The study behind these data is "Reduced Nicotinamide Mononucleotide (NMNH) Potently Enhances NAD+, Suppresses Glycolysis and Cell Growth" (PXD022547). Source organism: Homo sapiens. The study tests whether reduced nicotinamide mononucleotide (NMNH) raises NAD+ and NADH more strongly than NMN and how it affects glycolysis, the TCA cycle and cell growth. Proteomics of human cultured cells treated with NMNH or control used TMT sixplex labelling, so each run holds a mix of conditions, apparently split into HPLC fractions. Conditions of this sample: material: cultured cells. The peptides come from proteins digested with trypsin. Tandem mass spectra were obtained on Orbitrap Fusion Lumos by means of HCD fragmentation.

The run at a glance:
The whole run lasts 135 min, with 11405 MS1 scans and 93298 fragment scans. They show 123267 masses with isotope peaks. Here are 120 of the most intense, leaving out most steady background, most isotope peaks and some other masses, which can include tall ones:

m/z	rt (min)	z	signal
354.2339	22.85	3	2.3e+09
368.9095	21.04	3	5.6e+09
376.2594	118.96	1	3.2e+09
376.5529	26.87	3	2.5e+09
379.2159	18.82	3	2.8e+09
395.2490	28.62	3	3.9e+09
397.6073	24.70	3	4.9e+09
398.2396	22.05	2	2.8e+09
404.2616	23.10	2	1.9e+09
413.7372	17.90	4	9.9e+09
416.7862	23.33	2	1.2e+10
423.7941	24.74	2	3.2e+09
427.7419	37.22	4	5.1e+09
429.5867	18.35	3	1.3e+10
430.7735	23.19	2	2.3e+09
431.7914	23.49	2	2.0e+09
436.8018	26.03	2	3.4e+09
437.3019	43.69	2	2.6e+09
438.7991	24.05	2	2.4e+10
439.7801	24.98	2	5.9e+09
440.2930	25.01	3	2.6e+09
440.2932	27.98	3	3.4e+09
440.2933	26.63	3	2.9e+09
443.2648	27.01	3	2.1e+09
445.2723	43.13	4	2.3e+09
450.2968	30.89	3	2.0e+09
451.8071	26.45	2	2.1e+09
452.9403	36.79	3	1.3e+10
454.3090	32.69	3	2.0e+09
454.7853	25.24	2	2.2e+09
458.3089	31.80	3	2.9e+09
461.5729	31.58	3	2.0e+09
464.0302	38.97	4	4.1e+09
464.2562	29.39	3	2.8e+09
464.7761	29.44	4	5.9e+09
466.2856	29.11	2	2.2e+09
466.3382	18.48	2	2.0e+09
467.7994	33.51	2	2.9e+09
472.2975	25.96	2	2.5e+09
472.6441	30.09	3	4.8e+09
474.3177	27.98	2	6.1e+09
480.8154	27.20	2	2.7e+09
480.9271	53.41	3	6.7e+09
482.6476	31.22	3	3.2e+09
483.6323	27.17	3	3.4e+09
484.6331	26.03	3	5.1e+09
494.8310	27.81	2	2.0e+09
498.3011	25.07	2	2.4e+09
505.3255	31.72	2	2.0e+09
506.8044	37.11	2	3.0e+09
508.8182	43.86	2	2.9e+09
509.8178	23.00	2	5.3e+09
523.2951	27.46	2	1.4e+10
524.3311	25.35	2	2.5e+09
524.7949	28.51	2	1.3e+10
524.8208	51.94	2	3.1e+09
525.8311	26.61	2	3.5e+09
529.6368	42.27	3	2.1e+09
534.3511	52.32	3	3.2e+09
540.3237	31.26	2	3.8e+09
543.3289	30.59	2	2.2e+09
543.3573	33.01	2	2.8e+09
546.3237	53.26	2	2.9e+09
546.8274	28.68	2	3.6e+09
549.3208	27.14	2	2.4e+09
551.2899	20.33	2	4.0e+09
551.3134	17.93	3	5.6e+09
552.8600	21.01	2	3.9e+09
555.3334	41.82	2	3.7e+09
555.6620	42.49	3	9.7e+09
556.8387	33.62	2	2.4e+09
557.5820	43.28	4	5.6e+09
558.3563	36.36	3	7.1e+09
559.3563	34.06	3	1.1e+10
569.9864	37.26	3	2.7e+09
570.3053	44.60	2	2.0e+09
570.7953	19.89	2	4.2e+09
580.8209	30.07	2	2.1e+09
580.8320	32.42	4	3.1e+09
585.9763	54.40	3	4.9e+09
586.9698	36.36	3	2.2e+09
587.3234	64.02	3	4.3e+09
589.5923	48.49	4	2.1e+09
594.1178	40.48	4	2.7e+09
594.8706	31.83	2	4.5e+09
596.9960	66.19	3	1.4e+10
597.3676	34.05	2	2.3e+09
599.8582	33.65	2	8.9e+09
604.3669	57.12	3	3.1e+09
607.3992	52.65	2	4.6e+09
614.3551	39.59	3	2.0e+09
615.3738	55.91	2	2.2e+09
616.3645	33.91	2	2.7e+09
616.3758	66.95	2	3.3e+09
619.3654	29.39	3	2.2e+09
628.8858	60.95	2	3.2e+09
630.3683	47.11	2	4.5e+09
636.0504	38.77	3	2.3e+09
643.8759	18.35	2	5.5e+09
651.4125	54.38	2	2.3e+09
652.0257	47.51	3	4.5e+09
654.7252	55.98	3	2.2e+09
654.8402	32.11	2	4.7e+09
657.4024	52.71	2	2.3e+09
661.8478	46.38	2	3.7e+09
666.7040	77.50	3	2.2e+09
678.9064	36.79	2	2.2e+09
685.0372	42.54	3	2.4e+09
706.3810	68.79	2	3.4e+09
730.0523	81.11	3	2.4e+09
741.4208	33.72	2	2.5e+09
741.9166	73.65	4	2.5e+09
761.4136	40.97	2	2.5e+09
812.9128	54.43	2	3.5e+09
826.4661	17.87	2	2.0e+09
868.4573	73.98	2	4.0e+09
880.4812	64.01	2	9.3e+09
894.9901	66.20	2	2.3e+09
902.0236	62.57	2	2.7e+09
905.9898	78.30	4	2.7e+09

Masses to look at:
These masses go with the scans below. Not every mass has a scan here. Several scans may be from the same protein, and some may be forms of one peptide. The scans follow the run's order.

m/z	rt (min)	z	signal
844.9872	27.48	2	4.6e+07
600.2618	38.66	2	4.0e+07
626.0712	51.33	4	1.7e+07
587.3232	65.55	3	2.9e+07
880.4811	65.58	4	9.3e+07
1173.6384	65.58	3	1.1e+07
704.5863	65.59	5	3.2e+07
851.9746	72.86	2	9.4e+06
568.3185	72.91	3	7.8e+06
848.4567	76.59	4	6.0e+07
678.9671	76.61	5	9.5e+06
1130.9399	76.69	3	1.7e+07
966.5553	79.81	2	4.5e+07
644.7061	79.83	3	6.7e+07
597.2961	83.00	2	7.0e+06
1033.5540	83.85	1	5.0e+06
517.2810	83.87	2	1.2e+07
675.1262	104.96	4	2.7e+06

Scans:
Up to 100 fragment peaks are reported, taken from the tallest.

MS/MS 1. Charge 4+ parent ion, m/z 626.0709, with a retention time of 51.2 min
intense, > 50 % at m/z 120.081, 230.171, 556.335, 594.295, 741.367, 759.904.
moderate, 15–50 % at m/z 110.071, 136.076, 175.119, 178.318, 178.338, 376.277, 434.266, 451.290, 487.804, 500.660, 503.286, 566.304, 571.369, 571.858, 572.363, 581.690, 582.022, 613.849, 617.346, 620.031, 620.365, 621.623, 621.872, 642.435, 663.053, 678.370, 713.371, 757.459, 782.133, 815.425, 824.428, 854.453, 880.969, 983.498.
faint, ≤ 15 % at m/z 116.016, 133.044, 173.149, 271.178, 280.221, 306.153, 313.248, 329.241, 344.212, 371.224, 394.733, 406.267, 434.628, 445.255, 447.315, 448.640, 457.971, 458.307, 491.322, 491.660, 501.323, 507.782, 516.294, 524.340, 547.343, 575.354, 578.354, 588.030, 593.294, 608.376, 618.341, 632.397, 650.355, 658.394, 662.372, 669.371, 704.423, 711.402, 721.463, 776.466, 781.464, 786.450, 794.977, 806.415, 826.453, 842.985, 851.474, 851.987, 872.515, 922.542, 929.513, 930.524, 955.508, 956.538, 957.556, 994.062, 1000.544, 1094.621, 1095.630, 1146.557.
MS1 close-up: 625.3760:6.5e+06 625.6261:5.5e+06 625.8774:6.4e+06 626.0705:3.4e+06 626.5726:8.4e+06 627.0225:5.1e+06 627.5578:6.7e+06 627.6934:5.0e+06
First choice: (tmt)-GFC(cam)FLEYEDHK(tmt)TAAQAR (confidence 0.99)
From: Heterogeneous nuclear ribonucleoprotein Q (SYNCRIP, O60506)
Ions assigned: H immonium at 110.071 | F immonium at 120.081 | C(cam) immonium at 133.044 | Y immonium at 136.076 | y1 at 175.119 | intact tag at 230.171 | y8+++ at 371.224 | a2 at 406.267 | b2 at 434.266 | y4 at 445.255 | y7++ at 487.804 | y5 at 516.294 | y8++ at 556.335 | a3 at 566.304 | b3 at 594.295 | y9++ at 613.849 | y6 at 617.346 | y10-H2O++ at 669.371 | y10++ at 678.370 | int DHK(tmt)T at 711.402 | a4 at 713.371 | b4 at 741.367 | y11++ at 759.904 | y12-H2O++ at 815.425 | y12++ at 824.428 | a5 at 826.453 | b5 at 854.453 | y13++ at 880.969 | b6 at 983.498 | b7 at 1146.557

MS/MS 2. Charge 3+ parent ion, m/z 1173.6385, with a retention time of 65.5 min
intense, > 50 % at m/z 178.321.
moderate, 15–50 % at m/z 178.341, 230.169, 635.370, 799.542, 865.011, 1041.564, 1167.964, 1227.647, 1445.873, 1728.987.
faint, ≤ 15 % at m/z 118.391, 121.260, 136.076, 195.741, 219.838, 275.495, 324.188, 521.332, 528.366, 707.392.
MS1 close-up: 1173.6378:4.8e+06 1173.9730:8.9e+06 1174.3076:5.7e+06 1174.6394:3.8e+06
First choice: K(tmt)YGGPPPDSVYSGQQPSVGTEIFVGK(tmt)IPR (confidence 0.90)
From: Heterogeneous nuclear ribonucleoprotein Q (SYNCRIP, O60506)
Ions assigned: Y immonium at 136.076 | intact tag at 230.169 | b2 at 521.332 | b4 at 635.370 | y5 at 799.542 | y14++ at 865.011 | b8 at 1041.564 | precursor-NH3+++ at 1167.964 | b10 at 1227.647 | y11 at 1445.873 | y14 at 1728.987

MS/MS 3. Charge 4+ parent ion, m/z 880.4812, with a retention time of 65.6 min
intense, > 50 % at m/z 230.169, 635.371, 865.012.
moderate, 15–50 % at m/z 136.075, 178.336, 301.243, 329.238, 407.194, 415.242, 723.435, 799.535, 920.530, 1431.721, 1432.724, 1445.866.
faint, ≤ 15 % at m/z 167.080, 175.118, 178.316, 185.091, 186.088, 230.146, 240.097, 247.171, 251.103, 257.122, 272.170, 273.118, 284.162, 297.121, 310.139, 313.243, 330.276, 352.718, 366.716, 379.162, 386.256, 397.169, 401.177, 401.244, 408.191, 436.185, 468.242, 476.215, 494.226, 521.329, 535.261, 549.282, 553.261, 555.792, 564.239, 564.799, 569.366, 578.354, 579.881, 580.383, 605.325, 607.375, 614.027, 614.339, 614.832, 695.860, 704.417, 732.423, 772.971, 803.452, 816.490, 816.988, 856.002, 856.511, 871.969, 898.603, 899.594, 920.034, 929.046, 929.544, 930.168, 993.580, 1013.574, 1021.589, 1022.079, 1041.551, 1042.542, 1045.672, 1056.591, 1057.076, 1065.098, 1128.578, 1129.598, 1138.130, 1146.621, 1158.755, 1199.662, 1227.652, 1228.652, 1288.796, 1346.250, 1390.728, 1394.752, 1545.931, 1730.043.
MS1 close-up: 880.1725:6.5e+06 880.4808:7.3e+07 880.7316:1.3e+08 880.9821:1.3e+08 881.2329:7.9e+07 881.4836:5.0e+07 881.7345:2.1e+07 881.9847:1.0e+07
Same neutral mass as scan 2, in a different charge state and at about the same time. The peaks in common include scan 2's b2, b4, b8, b10, y5, y11 and y14++.
First choice: K(tmt)YGGPPPDSVYSGQQPSVGTEIFVGK(tmt)IPR (confidence 0.99)
From: Heterogeneous nuclear ribonucleoprotein Q (SYNCRIP, O60506)
Ions assigned: Y immonium at 136.075 | int PS-H2O at 167.080 | y1 at 175.118 | int PS at 185.091 | int GQ at 186.088 | intact tag at 230.169 | int YS at 251.103 | int QQ at 257.122 | y2 at 272.170 | int SGQ at 273.118 | int PSV at 284.162 | int PPD at 310.139 | b5++ at 366.716 | int PPDS at 397.169 | int SGQQ at 401.177 | int PPPD at 407.194 | b6++ at 415.242 | int YSGQ at 436.185 | int PPPDS at 494.226 | b2 at 521.329 | b9-H2O++ at 555.792 | b9++ at 564.799 | b3 at 578.354 | y8++ at 579.881 | b10-H2O++ at 605.325 | a4 at 607.375 | b10++ at 614.339 | b4 at 635.371 | b11++ at 695.860 | y11++ at 723.435 | b5 at 732.423 | y12++ at 772.971 | y5 at 799.535 | y13++ at 816.490 | y13++ iso1 at 816.988 | y14-H2O++ at 856.002 | y14-NH3++ at 856.511 | y14++ at 865.012 | y6 at 898.603 | y15-H2O++ at 920.034 | y15-NH3++ at 920.530 | y15++ at 929.046 | y15++ iso1 at 929.544 | y17++ at 1021.589 | b8 at 1041.551 | y7 at 1045.672 | y18-NH3++ at 1056.591 | y18++ at 1065.098 | b9 at 1128.578 | y19-NH3++ at 1138.130 | y19++ at 1146.621 | y8 at 1158.755 | a10 at 1199.662 | b10 at 1227.652 | b10 iso1 at 1228.652 | b11 at 1390.728 | y11 at 1445.866

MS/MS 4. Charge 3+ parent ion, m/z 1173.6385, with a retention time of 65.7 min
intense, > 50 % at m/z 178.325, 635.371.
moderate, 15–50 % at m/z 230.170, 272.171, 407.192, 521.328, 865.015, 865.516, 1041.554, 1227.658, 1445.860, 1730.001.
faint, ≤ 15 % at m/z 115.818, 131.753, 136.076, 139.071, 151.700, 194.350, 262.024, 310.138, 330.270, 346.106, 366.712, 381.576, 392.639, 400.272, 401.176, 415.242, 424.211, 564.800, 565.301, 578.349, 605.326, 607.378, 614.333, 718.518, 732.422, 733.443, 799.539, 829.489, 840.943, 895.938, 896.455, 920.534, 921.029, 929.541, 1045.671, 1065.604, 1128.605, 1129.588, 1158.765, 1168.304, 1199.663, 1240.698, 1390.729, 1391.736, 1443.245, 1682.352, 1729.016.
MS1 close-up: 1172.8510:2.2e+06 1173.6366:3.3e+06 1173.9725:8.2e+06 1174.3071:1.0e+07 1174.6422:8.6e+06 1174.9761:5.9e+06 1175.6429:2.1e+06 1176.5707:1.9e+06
The same precursor as scan 2 and at about the same time. The peaks in common include scan 2's b2, b4, b8, b10, y5, y11, y14 and y14++.
First choice: K(tmt)YGGPPPDSVYSGQQPSVGTEIFVGK(tmt)IPR (confidence 0.99)
From: Heterogeneous nuclear ribonucleoprotein Q (SYNCRIP, O60506)
Ions assigned: Y immonium at 136.076 | intact tag at 230.170 | y2 at 272.171 | int PPD at 310.138 | a1 at 330.270 | b5++ at 366.712 | y5++ at 400.272 | int SGQQ at 401.176 | int PPPD at 407.192 | b6++ at 415.242 | b2 at 521.328 | b9++ at 564.800 | b9++ iso1 at 565.301 | b3 at 578.349 | b10-H2O++ at 605.326 | a4 at 607.378 | b10++ at 614.333 | b4 at 635.371 | b5 at 732.422 | y5 at 799.539 | b6 at 829.489 | y14++ at 865.015 | y14++ iso1 at 865.516 | b15++ at 895.938 | y15-NH3++ at 920.534 | y15-NH3++ iso1 at 921.029 | b8 at 1041.554 | y7 at 1045.671 | b9 at 1128.605 | y8 at 1158.765 | a10 at 1199.663 | b10 at 1227.658 | b11 at 1390.729 | b11 iso1 at 1391.736 | y11 at 1445.860 | y14 at 1729.016

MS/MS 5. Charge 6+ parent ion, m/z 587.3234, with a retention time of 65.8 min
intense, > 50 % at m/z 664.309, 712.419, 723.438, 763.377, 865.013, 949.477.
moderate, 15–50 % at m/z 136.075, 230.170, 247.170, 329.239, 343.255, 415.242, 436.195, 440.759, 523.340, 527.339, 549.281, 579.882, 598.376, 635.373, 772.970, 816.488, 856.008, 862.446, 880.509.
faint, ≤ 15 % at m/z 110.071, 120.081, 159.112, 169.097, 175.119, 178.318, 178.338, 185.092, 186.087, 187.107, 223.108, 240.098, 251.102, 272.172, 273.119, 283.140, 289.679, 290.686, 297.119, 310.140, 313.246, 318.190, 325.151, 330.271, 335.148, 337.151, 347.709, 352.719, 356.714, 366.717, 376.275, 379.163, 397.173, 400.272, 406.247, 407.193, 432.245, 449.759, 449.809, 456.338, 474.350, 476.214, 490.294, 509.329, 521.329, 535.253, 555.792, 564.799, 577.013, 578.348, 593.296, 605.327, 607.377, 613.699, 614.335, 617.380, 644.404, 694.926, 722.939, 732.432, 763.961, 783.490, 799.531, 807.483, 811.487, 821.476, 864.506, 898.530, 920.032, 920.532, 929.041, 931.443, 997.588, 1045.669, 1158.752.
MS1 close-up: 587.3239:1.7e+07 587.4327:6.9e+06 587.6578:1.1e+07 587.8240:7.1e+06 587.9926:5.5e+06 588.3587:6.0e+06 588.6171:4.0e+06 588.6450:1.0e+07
The same neutral mass as scan 3, in a different charge state and at about the same time. The peaks in common include that scan's y7, y8, y8++, y11++, y12++, y13++, y14++ and y15++.
First choice: K(tmt)YGGPPPDSVYSGQQPSVGTEIFVGK(tmt)IPR (confidence 0.98)
From: Heterogeneous nuclear ribonucleoprotein Q (SYNCRIP, O60506)
Ions assigned: F immonium at 120.081 | Y immonium at 136.075 | y1 at 175.119 | intact tag at 230.170 | y2 at 272.172 | int SGQ at 273.119 | b3++ at 289.679 | int PPD at 310.140 | b4++ at 318.190 | a1 at 330.271 | b5++ at 366.717 | int PPDS at 397.173 | y5++ at 400.272 | int PPPD at 407.193 | b6++ at 415.242 | y6++ at 449.809 | b2 at 521.329 | y7++ at 523.340 | b9-H2O++ at 555.792 | b9++ at 564.799 | y14+++ at 577.013 | b3 at 578.348 | y8++ at 579.882 | int PPPDSV at 593.296 | b10-H2O++ at 605.327 | a4 at 607.377 | b10++ at 614.335 | b4 at 635.373 | y9++ at 644.404 | y10++ at 694.926 | y11++ at 723.438 | b5 at 732.432 | y12-H2O++ at 763.961 | y12++ at 772.970 | y5 at 799.531 | y13-H2O++ at 807.483 | y13++ at 816.488 | y14-H2O++ at 856.008 | y14++ at 865.013 | y15-H2O++ at 920.032 | y15-NH3++ at 920.532 | y15++ at 929.041 | y7 at 1045.669 | y8 at 1158.752

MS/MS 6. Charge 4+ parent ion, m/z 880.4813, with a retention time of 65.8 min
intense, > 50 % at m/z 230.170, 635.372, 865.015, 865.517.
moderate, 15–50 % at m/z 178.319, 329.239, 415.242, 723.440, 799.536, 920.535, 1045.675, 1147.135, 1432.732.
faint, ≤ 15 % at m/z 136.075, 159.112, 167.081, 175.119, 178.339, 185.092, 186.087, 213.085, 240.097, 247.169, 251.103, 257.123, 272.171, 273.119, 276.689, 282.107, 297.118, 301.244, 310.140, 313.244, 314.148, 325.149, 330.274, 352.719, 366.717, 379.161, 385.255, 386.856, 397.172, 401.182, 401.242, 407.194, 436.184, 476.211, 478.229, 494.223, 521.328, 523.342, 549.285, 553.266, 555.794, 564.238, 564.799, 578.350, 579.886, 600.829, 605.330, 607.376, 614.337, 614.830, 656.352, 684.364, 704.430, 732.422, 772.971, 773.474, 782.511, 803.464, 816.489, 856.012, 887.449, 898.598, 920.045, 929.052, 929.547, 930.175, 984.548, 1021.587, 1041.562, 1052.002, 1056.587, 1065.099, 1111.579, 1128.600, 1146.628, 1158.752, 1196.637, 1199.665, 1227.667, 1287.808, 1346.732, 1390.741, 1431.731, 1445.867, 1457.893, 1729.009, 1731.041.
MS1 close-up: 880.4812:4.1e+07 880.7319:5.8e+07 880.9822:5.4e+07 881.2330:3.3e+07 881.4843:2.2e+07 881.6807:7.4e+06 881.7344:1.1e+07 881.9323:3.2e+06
Same precursor as scan 3 and at about the same time. Recurring here: that scan's y11++, y12++, y13++, y14++, y15++, y17++, y18++ and y19++.
First choice: K(tmt)YGGPPPDSVYSGQQPSVGTEIFVGK(tmt)IPR (confidence 0.99)
From: Heterogeneous nuclear ribonucleoprotein Q (SYNCRIP, O60506)
Ions assigned: Y immonium at 136.075 | int PS-H2O at 167.081 | y1 at 175.119 | int PS at 185.092 | int GQ at 186.087 | int PD at 213.085 | intact tag at 230.170 | int YS at 251.103 | int QQ at 257.123 | y2 at 272.171 | int SGQ at 273.119 | int PPD at 310.140 | int GQQ at 314.148 | a1 at 330.274 | b5++ at 366.717 | y3 at 385.255 | int PPDS at 397.172 | int SGQQ at 401.182 | int PPPD at 407.194 | b6++ at 415.242 | int YSGQ at 436.184 | int PPPDS at 494.223 | b2 at 521.328 | y7++ at 523.342 | b9-H2O++ at 555.794 | b9++ at 564.799 | b3 at 578.350 | y8++ at 579.886 | b10-H2O++ at 605.330 | a4 at 607.376 | b10++ at 614.337 | b4 at 635.372 | a5 at 704.430 | y11++ at 723.440 | b5 at 732.422 | y12++ at 772.971 | y12++ iso1 at 773.474 | y5-NH3 at 782.511 | y5 at 799.536 | y13++ at 816.489 | y14-H2O++ at 856.012 | y14++ at 865.015 | y14++ iso1 at 865.517 | b15-NH3++ at 887.449 | y6 at 898.598 | y15-H2O++ at 920.045 | y15-NH3++ at 920.535 | y15++ at 929.052 | y15++ iso1 at 929.547 | y16-NH3++ at 984.548 | y17++ at 1021.587 | b8 at 1041.562 | y7 at 1045.675 | y18-NH3++ at 1056.587 | y18++ at 1065.099 | b9-NH3 at 1111.579 | b9 at 1128.600 | y19++ at 1146.628 | y19++ iso1 at 1147.135 | y8 at 1158.752 | a10 at 1199.665 | b10 at 1227.667 | y9 at 1287.808 | b11 at 1390.741 | y11 at 1445.867 | y14 at 1729.009

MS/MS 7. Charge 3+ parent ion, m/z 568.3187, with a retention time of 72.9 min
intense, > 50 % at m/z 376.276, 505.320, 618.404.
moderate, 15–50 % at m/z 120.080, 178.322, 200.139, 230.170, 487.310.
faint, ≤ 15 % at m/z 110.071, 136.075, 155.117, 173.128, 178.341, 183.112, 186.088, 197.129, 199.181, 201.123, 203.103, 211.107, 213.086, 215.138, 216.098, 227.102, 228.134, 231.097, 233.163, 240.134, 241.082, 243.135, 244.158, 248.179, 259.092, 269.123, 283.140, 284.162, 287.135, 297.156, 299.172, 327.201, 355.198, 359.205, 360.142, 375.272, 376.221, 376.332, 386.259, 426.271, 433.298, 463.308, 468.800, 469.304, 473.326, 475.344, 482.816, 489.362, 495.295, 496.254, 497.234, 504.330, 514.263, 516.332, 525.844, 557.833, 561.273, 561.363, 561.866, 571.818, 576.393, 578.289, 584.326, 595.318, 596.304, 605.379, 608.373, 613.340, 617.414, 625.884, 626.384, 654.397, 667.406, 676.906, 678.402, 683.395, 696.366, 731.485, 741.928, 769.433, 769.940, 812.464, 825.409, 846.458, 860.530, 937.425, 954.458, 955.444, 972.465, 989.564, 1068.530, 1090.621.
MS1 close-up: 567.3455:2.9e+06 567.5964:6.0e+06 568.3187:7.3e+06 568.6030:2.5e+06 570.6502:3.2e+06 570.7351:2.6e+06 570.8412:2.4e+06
First choice: NLANTVTEEILEK(tmt) (confidence 0.99)
From: Heterogeneous nuclear ribonucleoprotein Q (SYNCRIP, O60506)
Ions assigned: int TV-CO at 173.128 | int TV-H2O at 183.112 | int AN at 186.088 | a2 at 200.139 | int TV at 201.123 | int TE-CO at 203.103 | b2-NH3 at 211.107 | int TE-H2O at 213.086 | int EI-CO at 215.138 | int NT at 216.098 | b2 at 228.134 | intact tag at 230.170 | int TE at 231.097 | int EE-H2O at 241.082 | int EI at 243.135 | y2-H2O++ at 244.158 | int EE at 259.092 | int ANT-H2O at 269.123 | int ANT at 287.135 | b3 at 299.172 | int TEE at 360.142 | y1 at 376.276 | y2-H2O at 487.310 | y6++ at 495.295 | b5-H2O at 496.254 | b5-NH3 at 497.234 | y2 at 505.320 | b5 at 514.263 | b6-H2O at 595.318 | b6-NH3 at 596.304 | y3 at 618.404 | b7-H2O at 696.366 | y4 at 731.485 | b8-H2O at 825.409 | y5 at 860.530 | b9-H2O at 954.458 | b9-NH3 at 955.444 | b9 at 972.465 | y6 at 989.564 | b10-NH3 at 1068.530 | y7 at 1090.621

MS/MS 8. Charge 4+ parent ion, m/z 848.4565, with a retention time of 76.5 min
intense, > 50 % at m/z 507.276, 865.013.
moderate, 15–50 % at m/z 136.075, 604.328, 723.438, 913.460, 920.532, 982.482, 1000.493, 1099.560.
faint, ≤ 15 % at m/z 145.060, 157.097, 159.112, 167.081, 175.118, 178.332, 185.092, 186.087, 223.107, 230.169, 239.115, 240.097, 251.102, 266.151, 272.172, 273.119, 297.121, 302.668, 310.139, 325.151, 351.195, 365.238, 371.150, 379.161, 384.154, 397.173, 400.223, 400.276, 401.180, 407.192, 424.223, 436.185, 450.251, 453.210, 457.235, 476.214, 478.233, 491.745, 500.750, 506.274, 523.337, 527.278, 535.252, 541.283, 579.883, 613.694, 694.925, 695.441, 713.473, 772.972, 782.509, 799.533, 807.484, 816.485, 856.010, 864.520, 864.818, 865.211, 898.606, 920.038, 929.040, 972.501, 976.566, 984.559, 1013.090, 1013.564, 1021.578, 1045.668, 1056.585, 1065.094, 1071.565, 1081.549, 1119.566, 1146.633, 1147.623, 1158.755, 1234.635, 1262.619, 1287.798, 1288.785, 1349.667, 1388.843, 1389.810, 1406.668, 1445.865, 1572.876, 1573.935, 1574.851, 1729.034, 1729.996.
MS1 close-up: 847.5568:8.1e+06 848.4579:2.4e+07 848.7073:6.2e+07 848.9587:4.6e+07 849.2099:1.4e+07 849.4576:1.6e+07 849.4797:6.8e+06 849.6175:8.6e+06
Against scan 2, this peptide measures about 128.10 Da lighter. Shared peaks include that scan's y5, y11 and y14++. Shifted by that mass: scan 2's b4 to 507.276 (b3 here), b8 to 913.460 (b7 here), b10 to 1099.560 (b9 here).
First choice: (tmt)-YGGPPPDSVYSGQQPSVGTEIFVGK(tmt)IPR (confidence 0.99)
From: Heterogeneous nuclear ribonucleoprotein Q (SYNCRIP, O60506)
Ions assigned: Y immonium at 136.075 | int SG at 145.060 | int VG at 157.097 | int PS-H2O at 167.081 | y1 at 175.118 | int PS at 185.092 | int GQ at 186.087 | int YS-CO at 223.107 | intact tag at 230.169 | int YS at 251.102 | y2 at 272.172 | int SGQ at 273.119 | int PPD at 310.139 | a1 at 365.238 | int PPDS at 397.173 | y5++ at 400.276 | int SGQQ at 401.180 | int PPPD at 407.192 | int YSGQ at 436.185 | b2 at 450.251 | b3 at 507.276 | y7++ at 523.337 | y8++ at 579.883 | b4 at 604.328 | y10++ at 694.925 | y11++ at 723.438 | y12++ at 772.972 | y5-NH3 at 782.509 | y5 at 799.533 | y13-H2O++ at 807.484 | y13++ at 816.485 | y14-H2O++ at 856.010 | y14++ at 865.013 | y6 at 898.606 | b7 at 913.460 | y15-H2O++ at 920.038 | y15-NH3++ at 920.532 | y15++ at 929.040 | a8 at 972.501 | b8-H2O at 982.482 | y16-NH3++ at 984.559 | b8 at 1000.493 | y17++ at 1021.578 | y7 at 1045.668 | y18-NH3++ at 1056.585 | y18++ at 1065.094 | a9 at 1071.565 | b9-H2O at 1081.549 | b9 at 1099.560 | y19++ at 1146.633 | y8 at 1158.755 | a10 at 1234.635 | b10 at 1262.619 | y9 at 1287.798 | b11 at 1349.667 | y10 at 1388.843 | b12 at 1406.668 | y11 at 1445.865 | y14 at 1729.034

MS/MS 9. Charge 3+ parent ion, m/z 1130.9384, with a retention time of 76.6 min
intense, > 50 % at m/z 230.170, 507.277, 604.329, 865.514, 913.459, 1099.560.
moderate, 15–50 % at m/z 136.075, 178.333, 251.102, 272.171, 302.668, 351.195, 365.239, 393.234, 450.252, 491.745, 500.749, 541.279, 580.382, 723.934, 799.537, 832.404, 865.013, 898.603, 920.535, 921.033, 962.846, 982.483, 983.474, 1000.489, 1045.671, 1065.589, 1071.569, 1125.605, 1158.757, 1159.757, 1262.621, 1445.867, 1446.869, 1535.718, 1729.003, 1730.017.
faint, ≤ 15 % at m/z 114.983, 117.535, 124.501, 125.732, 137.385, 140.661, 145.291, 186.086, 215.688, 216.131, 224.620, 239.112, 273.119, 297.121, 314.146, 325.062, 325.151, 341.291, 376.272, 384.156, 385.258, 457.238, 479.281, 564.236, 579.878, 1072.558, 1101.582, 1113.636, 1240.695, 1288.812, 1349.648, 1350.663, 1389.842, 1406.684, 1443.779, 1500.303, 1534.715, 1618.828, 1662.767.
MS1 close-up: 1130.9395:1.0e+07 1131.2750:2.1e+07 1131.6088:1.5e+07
The same neutral mass as scan 8, in a different charge state and at about the same time. The peaks in common include that scan's y5, y6, y7, y8, y8++, y11, y14 and y14++.
First choice: (tmt)-YGGPPPDSVYSGQQPSVGTEIFVGK(tmt)IPR (confidence 0.99)
From: Heterogeneous nuclear ribonucleoprotein Q (SYNCRIP, O60506)
Ions assigned: Y immonium at 136.075 | int GQ at 186.086 | intact tag at 230.170 | int YS at 251.102 | y2 at 272.171 | int SGQ at 273.119 | int GQQ at 314.146 | a1 at 365.239 | y3 at 385.258 | b1 at 393.234 | b2 at 450.252 | a3 at 479.281 | b3 at 507.277 | y8++ at 579.878 | y8++ iso1 at 580.382 | b4 at 604.329 | y5 at 799.537 | y14++ at 865.013 | y14++ iso1 at 865.514 | y6 at 898.603 | b7 at 913.459 | y15-NH3++ at 920.535 | y15-NH3++ iso1 at 921.033 | b8-H2O at 982.483 | b8 at 1000.489 | y7 at 1045.671 | a9 at 1071.569 | b9 at 1099.560 | y8 at 1158.757 | y8 iso1 at 1159.757 | b10 at 1262.621 | b11 at 1349.648 | b12 at 1406.684 | y11 at 1445.867 | y11 iso1 at 1446.869 | b13 at 1534.715 | b13 iso1 at 1535.718 | b14 at 1662.767 | y14 at 1729.003 | y14 iso1 at 1730.017

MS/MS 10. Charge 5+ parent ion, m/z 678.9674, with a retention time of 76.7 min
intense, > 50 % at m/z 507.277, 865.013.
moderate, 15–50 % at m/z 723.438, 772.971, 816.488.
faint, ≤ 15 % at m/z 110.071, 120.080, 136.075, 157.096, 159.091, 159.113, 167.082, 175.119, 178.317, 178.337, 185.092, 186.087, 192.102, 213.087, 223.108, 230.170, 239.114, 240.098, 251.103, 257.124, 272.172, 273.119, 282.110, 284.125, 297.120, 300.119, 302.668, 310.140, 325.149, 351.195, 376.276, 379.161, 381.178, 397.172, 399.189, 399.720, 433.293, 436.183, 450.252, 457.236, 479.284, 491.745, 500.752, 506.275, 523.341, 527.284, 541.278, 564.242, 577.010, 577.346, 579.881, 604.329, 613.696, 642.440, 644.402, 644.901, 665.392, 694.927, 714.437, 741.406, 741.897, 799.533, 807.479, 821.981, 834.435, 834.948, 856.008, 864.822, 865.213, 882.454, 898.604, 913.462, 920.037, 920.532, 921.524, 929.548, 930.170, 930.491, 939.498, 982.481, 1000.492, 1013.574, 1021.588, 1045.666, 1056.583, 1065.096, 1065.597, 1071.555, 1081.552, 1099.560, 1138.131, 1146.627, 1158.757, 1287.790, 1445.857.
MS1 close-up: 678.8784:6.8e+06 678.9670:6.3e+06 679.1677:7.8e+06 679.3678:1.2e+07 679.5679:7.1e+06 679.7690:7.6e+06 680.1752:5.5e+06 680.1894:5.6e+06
The same neutral mass as scan 8, at another charge and at about the same time. Shared peaks include scan 8's y11, y11++, y12++, y13++, y14++, y17++, y18++ and y19++.
First choice: (tmt)-YGGPPPDSVYSGQQPSVGTEIFVGK(tmt)IPR (confidence 0.99)
From: Heterogeneous nuclear ribonucleoprotein Q (SYNCRIP, O60506)
Ions assigned: F immonium at 120.080 | Y immonium at 136.075 | int VG at 157.096 | int PS-H2O at 167.082 | y1 at 175.119 | int PS at 185.092 | int GQ at 186.087 | int PD at 213.087 | int YS-CO at 223.108 | intact tag at 230.170 | int YS at 251.103 | int QQ at 257.124 | y2 at 272.172 | int SGQ at 273.119 | int PDS-H2O at 282.110 | int PDS at 300.119 | int PPD at 310.140 | int PPDS at 397.172 | int PDSV at 399.189 | int YSGQ at 436.183 | b2 at 450.252 | a3 at 479.284 | b3 at 507.277 | y7++ at 523.341 | y14+++ at 577.010 | y14+++ iso1 at 577.346 | y8++ at 579.881 | b4 at 604.329 | y9++ at 644.402 | y9++ iso1 at 644.901 | y10++ at 694.927 | y11-H2O++ at 714.437 | y11++ at 723.438 | y12++ at 772.971 | y5 at 799.533 | y13-H2O++ at 807.479 | y13++ at 816.488 | y14-H2O++ at 856.008 | y14++ at 865.013 | y6 at 898.604 | b7 at 913.462 | y15-H2O++ at 920.037 | y15-NH3++ at 920.532 | b8-H2O at 982.481 | b8 at 1000.492 | y17++ at 1021.588 | y7 at 1045.666 | y18-NH3++ at 1056.583 | y18++ at 1065.096 | y18++ iso1 at 1065.597 | b9-H2O at 1081.552 | b9 at 1099.560 | y19++ at 1146.627 | y8 at 1158.757 | y9 at 1287.790 | y11 at 1445.857

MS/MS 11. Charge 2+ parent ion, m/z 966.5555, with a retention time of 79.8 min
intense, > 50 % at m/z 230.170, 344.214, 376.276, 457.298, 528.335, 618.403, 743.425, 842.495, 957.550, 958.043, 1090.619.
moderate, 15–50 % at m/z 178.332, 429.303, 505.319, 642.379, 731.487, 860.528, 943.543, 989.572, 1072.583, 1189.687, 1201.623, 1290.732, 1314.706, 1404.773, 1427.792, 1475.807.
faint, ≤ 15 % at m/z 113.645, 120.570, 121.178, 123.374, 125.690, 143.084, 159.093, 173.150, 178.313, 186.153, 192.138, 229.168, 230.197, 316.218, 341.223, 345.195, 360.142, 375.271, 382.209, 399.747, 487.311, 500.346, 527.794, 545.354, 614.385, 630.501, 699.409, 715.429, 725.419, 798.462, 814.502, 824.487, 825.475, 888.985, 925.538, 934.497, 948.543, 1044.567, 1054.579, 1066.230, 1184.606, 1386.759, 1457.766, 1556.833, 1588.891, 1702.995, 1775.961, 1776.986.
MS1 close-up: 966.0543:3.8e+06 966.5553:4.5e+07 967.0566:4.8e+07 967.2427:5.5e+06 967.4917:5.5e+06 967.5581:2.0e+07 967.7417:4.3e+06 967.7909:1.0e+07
Relative to scan 7, the neutral mass is about 229.16 Da heavier. The peaks in common include that scan's y1, y2, y3, y4, y5, y6 and y7. Shifted by that mass: that scan's b2 to 457.298, b3 to 528.335, b5 to 743.425, b9 to 1201.623.
First choice: (tmt)-NLANTVTEEILEK(tmt) (confidence 0.99)
From: Heterogeneous nuclear ribonucleoprotein Q (SYNCRIP, O60506)
Ions assigned: intact tag at 230.170 | a1 at 316.218 | b1 at 344.214 | int TEE at 360.142 | y1 at 376.276 | a2 at 429.303 | b2 at 457.298 | y2-H2O at 487.311 | a3 at 500.346 | y2 at 505.319 | b3 at 528.335 | a4 at 614.385 | y3 at 618.403 | b4 at 642.379 | a5 at 715.429 | b5-H2O at 725.419 | y4 at 731.487 | b5 at 743.425 | a6 at 814.502 | b6-H2O at 824.487 | b6-NH3 at 825.475 | b6 at 842.495 | y5 at 860.528 | b7-H2O at 925.538 | b7 at 943.543 | precursor-H2O++ at 957.550 | precursor-NH3++ at 958.043 | y6 at 989.572 | b8-H2O at 1054.579 | b8 at 1072.583 | y7 at 1090.619 | b9-NH3 at 1184.606 | y8 at 1189.687 | b9 at 1201.623 | y9 at 1290.732 | b10 at 1314.706 | y10-H2O at 1386.759 | y10 at 1404.773 | b11 at 1427.792 | y11 at 1475.807 | b12 at 1556.833 | y12 at 1588.891

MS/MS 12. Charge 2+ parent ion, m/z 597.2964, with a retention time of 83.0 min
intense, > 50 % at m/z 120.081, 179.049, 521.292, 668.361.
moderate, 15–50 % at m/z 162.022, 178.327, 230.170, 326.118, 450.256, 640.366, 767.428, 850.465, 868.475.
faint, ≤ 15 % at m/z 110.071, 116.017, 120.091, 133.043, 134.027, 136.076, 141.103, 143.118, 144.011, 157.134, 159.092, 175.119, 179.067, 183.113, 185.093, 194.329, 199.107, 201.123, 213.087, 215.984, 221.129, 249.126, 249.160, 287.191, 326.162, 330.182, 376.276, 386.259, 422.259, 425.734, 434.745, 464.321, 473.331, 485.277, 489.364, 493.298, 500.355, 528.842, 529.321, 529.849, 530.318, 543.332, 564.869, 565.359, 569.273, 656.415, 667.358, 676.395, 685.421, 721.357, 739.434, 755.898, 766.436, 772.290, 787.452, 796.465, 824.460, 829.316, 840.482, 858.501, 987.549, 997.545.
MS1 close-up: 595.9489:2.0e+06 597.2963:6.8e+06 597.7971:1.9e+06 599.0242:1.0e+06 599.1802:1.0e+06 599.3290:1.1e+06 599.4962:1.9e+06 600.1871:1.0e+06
First choice: (tmt)-GYAFVTFC(cam) (confidence 0.99)
From: Heterogeneous nuclear ribonucleoprotein Q (SYNCRIP, O60506)
Ions assigned: F immonium at 120.081 | C(cam) immonium at 133.043 | Y immonium at 136.076 | y1 at 179.049 | int VT-H2O at 183.113 | int VT at 201.123 | intact tag at 230.170 | b1 at 287.191 | y2 at 326.118 | a2 at 422.259 | b2 at 450.256 | a3 at 493.298 | b3 at 521.292 | a4 at 640.366 | b4 at 668.361 | a5 at 739.434 | b5 at 767.428 | a6 at 840.482 | b6-H2O at 850.465 | b6 at 868.475

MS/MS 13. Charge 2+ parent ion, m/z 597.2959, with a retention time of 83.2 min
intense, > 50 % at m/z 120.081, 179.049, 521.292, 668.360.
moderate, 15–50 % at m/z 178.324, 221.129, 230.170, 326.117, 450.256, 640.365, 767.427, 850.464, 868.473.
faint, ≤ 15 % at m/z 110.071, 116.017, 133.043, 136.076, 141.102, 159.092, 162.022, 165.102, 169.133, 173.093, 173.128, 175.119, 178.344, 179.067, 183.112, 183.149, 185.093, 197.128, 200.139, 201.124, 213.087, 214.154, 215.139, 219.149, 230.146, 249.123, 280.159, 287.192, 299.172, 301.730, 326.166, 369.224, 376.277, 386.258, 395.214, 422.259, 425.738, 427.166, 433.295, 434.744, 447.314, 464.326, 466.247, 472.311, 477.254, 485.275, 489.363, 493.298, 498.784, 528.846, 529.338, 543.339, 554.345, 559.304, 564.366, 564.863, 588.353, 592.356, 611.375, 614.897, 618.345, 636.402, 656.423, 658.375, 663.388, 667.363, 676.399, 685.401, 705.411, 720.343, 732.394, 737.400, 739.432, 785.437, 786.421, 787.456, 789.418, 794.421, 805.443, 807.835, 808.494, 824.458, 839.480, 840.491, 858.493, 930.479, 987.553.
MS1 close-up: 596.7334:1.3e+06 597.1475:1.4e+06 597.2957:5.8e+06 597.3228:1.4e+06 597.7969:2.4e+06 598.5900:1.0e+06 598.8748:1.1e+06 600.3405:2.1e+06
The same precursor as scan 12 and at about the same time. Shared peaks include scan 12's b1, b2, b3, b4, b5, b6, y1 and y2.
First choice: (tmt)-GYAFVTFC(cam) (confidence 0.99)
From: Heterogeneous nuclear ribonucleoprotein Q (SYNCRIP, O60506)
Ions assigned: F immonium at 120.081 | C(cam) immonium at 133.043 | Y immonium at 136.076 | int VT-CO at 173.128 | y1 at 179.049 | int VT-H2O at 183.112 | int VT at 201.124 | int TF-CO at 221.129 | intact tag at 230.170 | int TF at 249.123 | b1 at 287.192 | y2 at 326.117 | a2 at 422.259 | y3 at 427.166 | b2 at 450.256 | a3 at 493.298 | b3 at 521.292 | a4 at 640.365 | b4 at 668.360 | a5 at 739.432 | b5 at 767.427 | b6-H2O at 850.464 | b6 at 868.473

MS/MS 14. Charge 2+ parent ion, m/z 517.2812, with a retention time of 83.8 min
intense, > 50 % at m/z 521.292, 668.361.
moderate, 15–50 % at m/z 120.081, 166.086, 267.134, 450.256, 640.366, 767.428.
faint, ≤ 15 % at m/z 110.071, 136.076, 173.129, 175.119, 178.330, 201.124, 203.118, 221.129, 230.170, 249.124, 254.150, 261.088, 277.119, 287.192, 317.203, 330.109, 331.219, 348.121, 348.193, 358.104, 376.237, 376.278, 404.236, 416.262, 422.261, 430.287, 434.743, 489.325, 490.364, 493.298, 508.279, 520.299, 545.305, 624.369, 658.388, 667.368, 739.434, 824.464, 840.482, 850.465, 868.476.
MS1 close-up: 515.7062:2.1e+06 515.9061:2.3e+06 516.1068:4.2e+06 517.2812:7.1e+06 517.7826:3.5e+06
Relative to scan 13, the neutral mass is about 160.03 Da lighter. Recurring here: that scan's b1, b2, b3, b4, b5 and b6. Shifted by that mass: that scan's y2 to 166.086 (y1 here), y3 to 267.134 (y2 here).
First choice: (tmt)-GYAFVTF (confidence 0.99)
From: Heterogeneous nuclear ribonucleoprotein Q (SYNCRIP, O60506) (or a close relative)
Ions assigned: F immonium at 120.081 | Y immonium at 136.076 | y1 at 166.086 | int VT-CO at 173.129 | int VT at 201.124 | intact tag at 230.170 | y2-H2O at 249.124 | y2 at 267.134 | b1 at 287.192 | y3-H2O at 348.193 | a2 at 422.261 | b2 at 450.256 | a3 at 493.298 | precursor-H2O++ at 508.279 | b3 at 521.292 | a4 at 640.366 | b4 at 668.361 | a5 at 739.434 | b5 at 767.428 | a6 at 840.482 | b6-H2O at 850.465 | b6 at 868.476

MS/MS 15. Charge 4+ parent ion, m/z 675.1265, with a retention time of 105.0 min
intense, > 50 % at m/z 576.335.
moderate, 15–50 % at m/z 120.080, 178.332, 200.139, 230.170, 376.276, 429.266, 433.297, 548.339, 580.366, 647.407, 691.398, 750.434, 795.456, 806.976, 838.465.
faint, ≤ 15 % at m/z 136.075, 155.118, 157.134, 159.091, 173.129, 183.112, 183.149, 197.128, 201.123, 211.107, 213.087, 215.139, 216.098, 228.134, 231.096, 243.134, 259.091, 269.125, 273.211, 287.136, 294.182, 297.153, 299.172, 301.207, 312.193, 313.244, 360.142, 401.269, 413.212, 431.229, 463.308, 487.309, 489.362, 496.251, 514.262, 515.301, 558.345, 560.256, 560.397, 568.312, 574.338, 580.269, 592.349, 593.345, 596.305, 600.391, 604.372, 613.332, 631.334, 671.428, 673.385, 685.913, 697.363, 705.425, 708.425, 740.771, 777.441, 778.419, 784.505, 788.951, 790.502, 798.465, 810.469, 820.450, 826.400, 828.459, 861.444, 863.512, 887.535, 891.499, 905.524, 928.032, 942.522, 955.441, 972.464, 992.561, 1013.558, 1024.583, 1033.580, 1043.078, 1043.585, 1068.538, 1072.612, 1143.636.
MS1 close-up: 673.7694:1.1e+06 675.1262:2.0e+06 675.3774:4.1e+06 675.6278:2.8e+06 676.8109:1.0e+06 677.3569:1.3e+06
Compared with scan 7, the neutral mass is about 994.54 Da heavier. The peaks in common include that scan's b2, b3, b5, b9 and y1. Shifted by that mass, divided by the ion's charge: scan 7's y6++ to 992.561 (y13++ here).
First choice: NLANTVTEEILEK(tmt)AFSQFGK(tmt) (confidence 0.99)
From: Heterogeneous nuclear ribonucleoprotein Q (SYNCRIP, O60506)
Ions assigned: F immonium at 120.080 | int TV-CO at 173.129 | int TV-H2O at 183.112 | a2 at 200.139 | int TV at 201.123 | b2-NH3 at 211.107 | int TE-H2O at 213.087 | int EI-CO at 215.139 | int NT at 216.098 | b2 at 228.134 | intact tag at 230.170 | int TE at 231.096 | int EI at 243.134 | int EE at 259.091 | int ANT-H2O at 269.125 | int ANT at 287.136 | b3 at 299.172 | int TEE at 360.142 | y1 at 376.276 | b4 at 413.212 | y2 at 433.297 | int EK(tmt) at 487.309 | b5-H2O at 496.251 | b5 at 514.262 | int EK(tmt)A at 558.345 | y3 at 580.366 | b6-NH3 at 596.305 | int LEK(tmt) at 600.391 | b6 at 613.332 | int LEK(tmt)A at 671.428 | y8++ at 685.913 | y4-NH3 at 691.398 | y4 at 708.425 | y9++ at 750.434 | y5-H2O at 777.441 | y5 at 795.456 | y10-NH3++ at 798.465 | y10++ at 806.976 | b8-NH3 at 826.400 | y11++ at 863.512 | y12++ at 928.032 | y6 at 942.522 | b9-NH3 at 955.441 | b9 at 972.464 | y13++ at 992.561 | y7 at 1013.558 | y14++ at 1043.078 | y14++ iso1 at 1043.585

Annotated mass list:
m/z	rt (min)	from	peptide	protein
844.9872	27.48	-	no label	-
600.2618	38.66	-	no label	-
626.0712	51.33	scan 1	(tmt)-GFC(cam)FLEYEDHK(tmt)TAAQAR	SYNCRIP
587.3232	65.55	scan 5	K(tmt)YGGPPPDSVYSGQQPSVGTEIFVGK(tmt)IPR	SYNCRIP
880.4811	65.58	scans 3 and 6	K(tmt)YGGPPPDSVYSGQQPSVGTEIFVGK(tmt)IPR	SYNCRIP
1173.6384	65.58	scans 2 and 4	K(tmt)YGGPPPDSVYSGQQPSVGTEIFVGK(tmt)IPR	SYNCRIP
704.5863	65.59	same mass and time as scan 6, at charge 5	K(tmt)YGGPPPDSVYSGQQPSVGTEIFVGK(tmt)IPR	SYNCRIP
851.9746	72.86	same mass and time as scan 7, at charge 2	NLANTVTEEILEK(tmt)	SYNCRIP
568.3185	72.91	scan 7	NLANTVTEEILEK(tmt)	SYNCRIP
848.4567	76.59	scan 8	(tmt)-YGGPPPDSVYSGQQPSVGTEIFVGK(tmt)IPR	SYNCRIP
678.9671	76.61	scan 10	(tmt)-YGGPPPDSVYSGQQPSVGTEIFVGK(tmt)IPR	SYNCRIP
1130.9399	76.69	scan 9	(tmt)-YGGPPPDSVYSGQQPSVGTEIFVGK(tmt)IPR	SYNCRIP
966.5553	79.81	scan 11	(tmt)-NLANTVTEEILEK(tmt)	SYNCRIP
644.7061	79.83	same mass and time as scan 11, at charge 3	(tmt)-NLANTVTEEILEK(tmt)	SYNCRIP
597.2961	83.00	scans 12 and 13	(tmt)-GYAFVTFC(cam)	SYNCRIP
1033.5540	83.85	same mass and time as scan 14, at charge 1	(tmt)-GYAFVTF	SYNCRIP (or a close relative)
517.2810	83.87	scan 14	(tmt)-GYAFVTF	SYNCRIP (or a close relative)
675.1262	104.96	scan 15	NLANTVTEEILEK(tmt)AFSQFGK(tmt)	SYNCRIP

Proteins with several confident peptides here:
- Scans 1, 2, 3, 4, 5, 6, 7, 8, 9, 10, 11, 12, 13, 14 and 15: 7 peptides of Heterogeneous nuclear ribonucleoprotein Q (SYNCRIP, O60506). These scans cover residues 143-171, 204-211, 287-303 and 344-363 of its 623 residues. 1 of the peptides could also come from a close relative.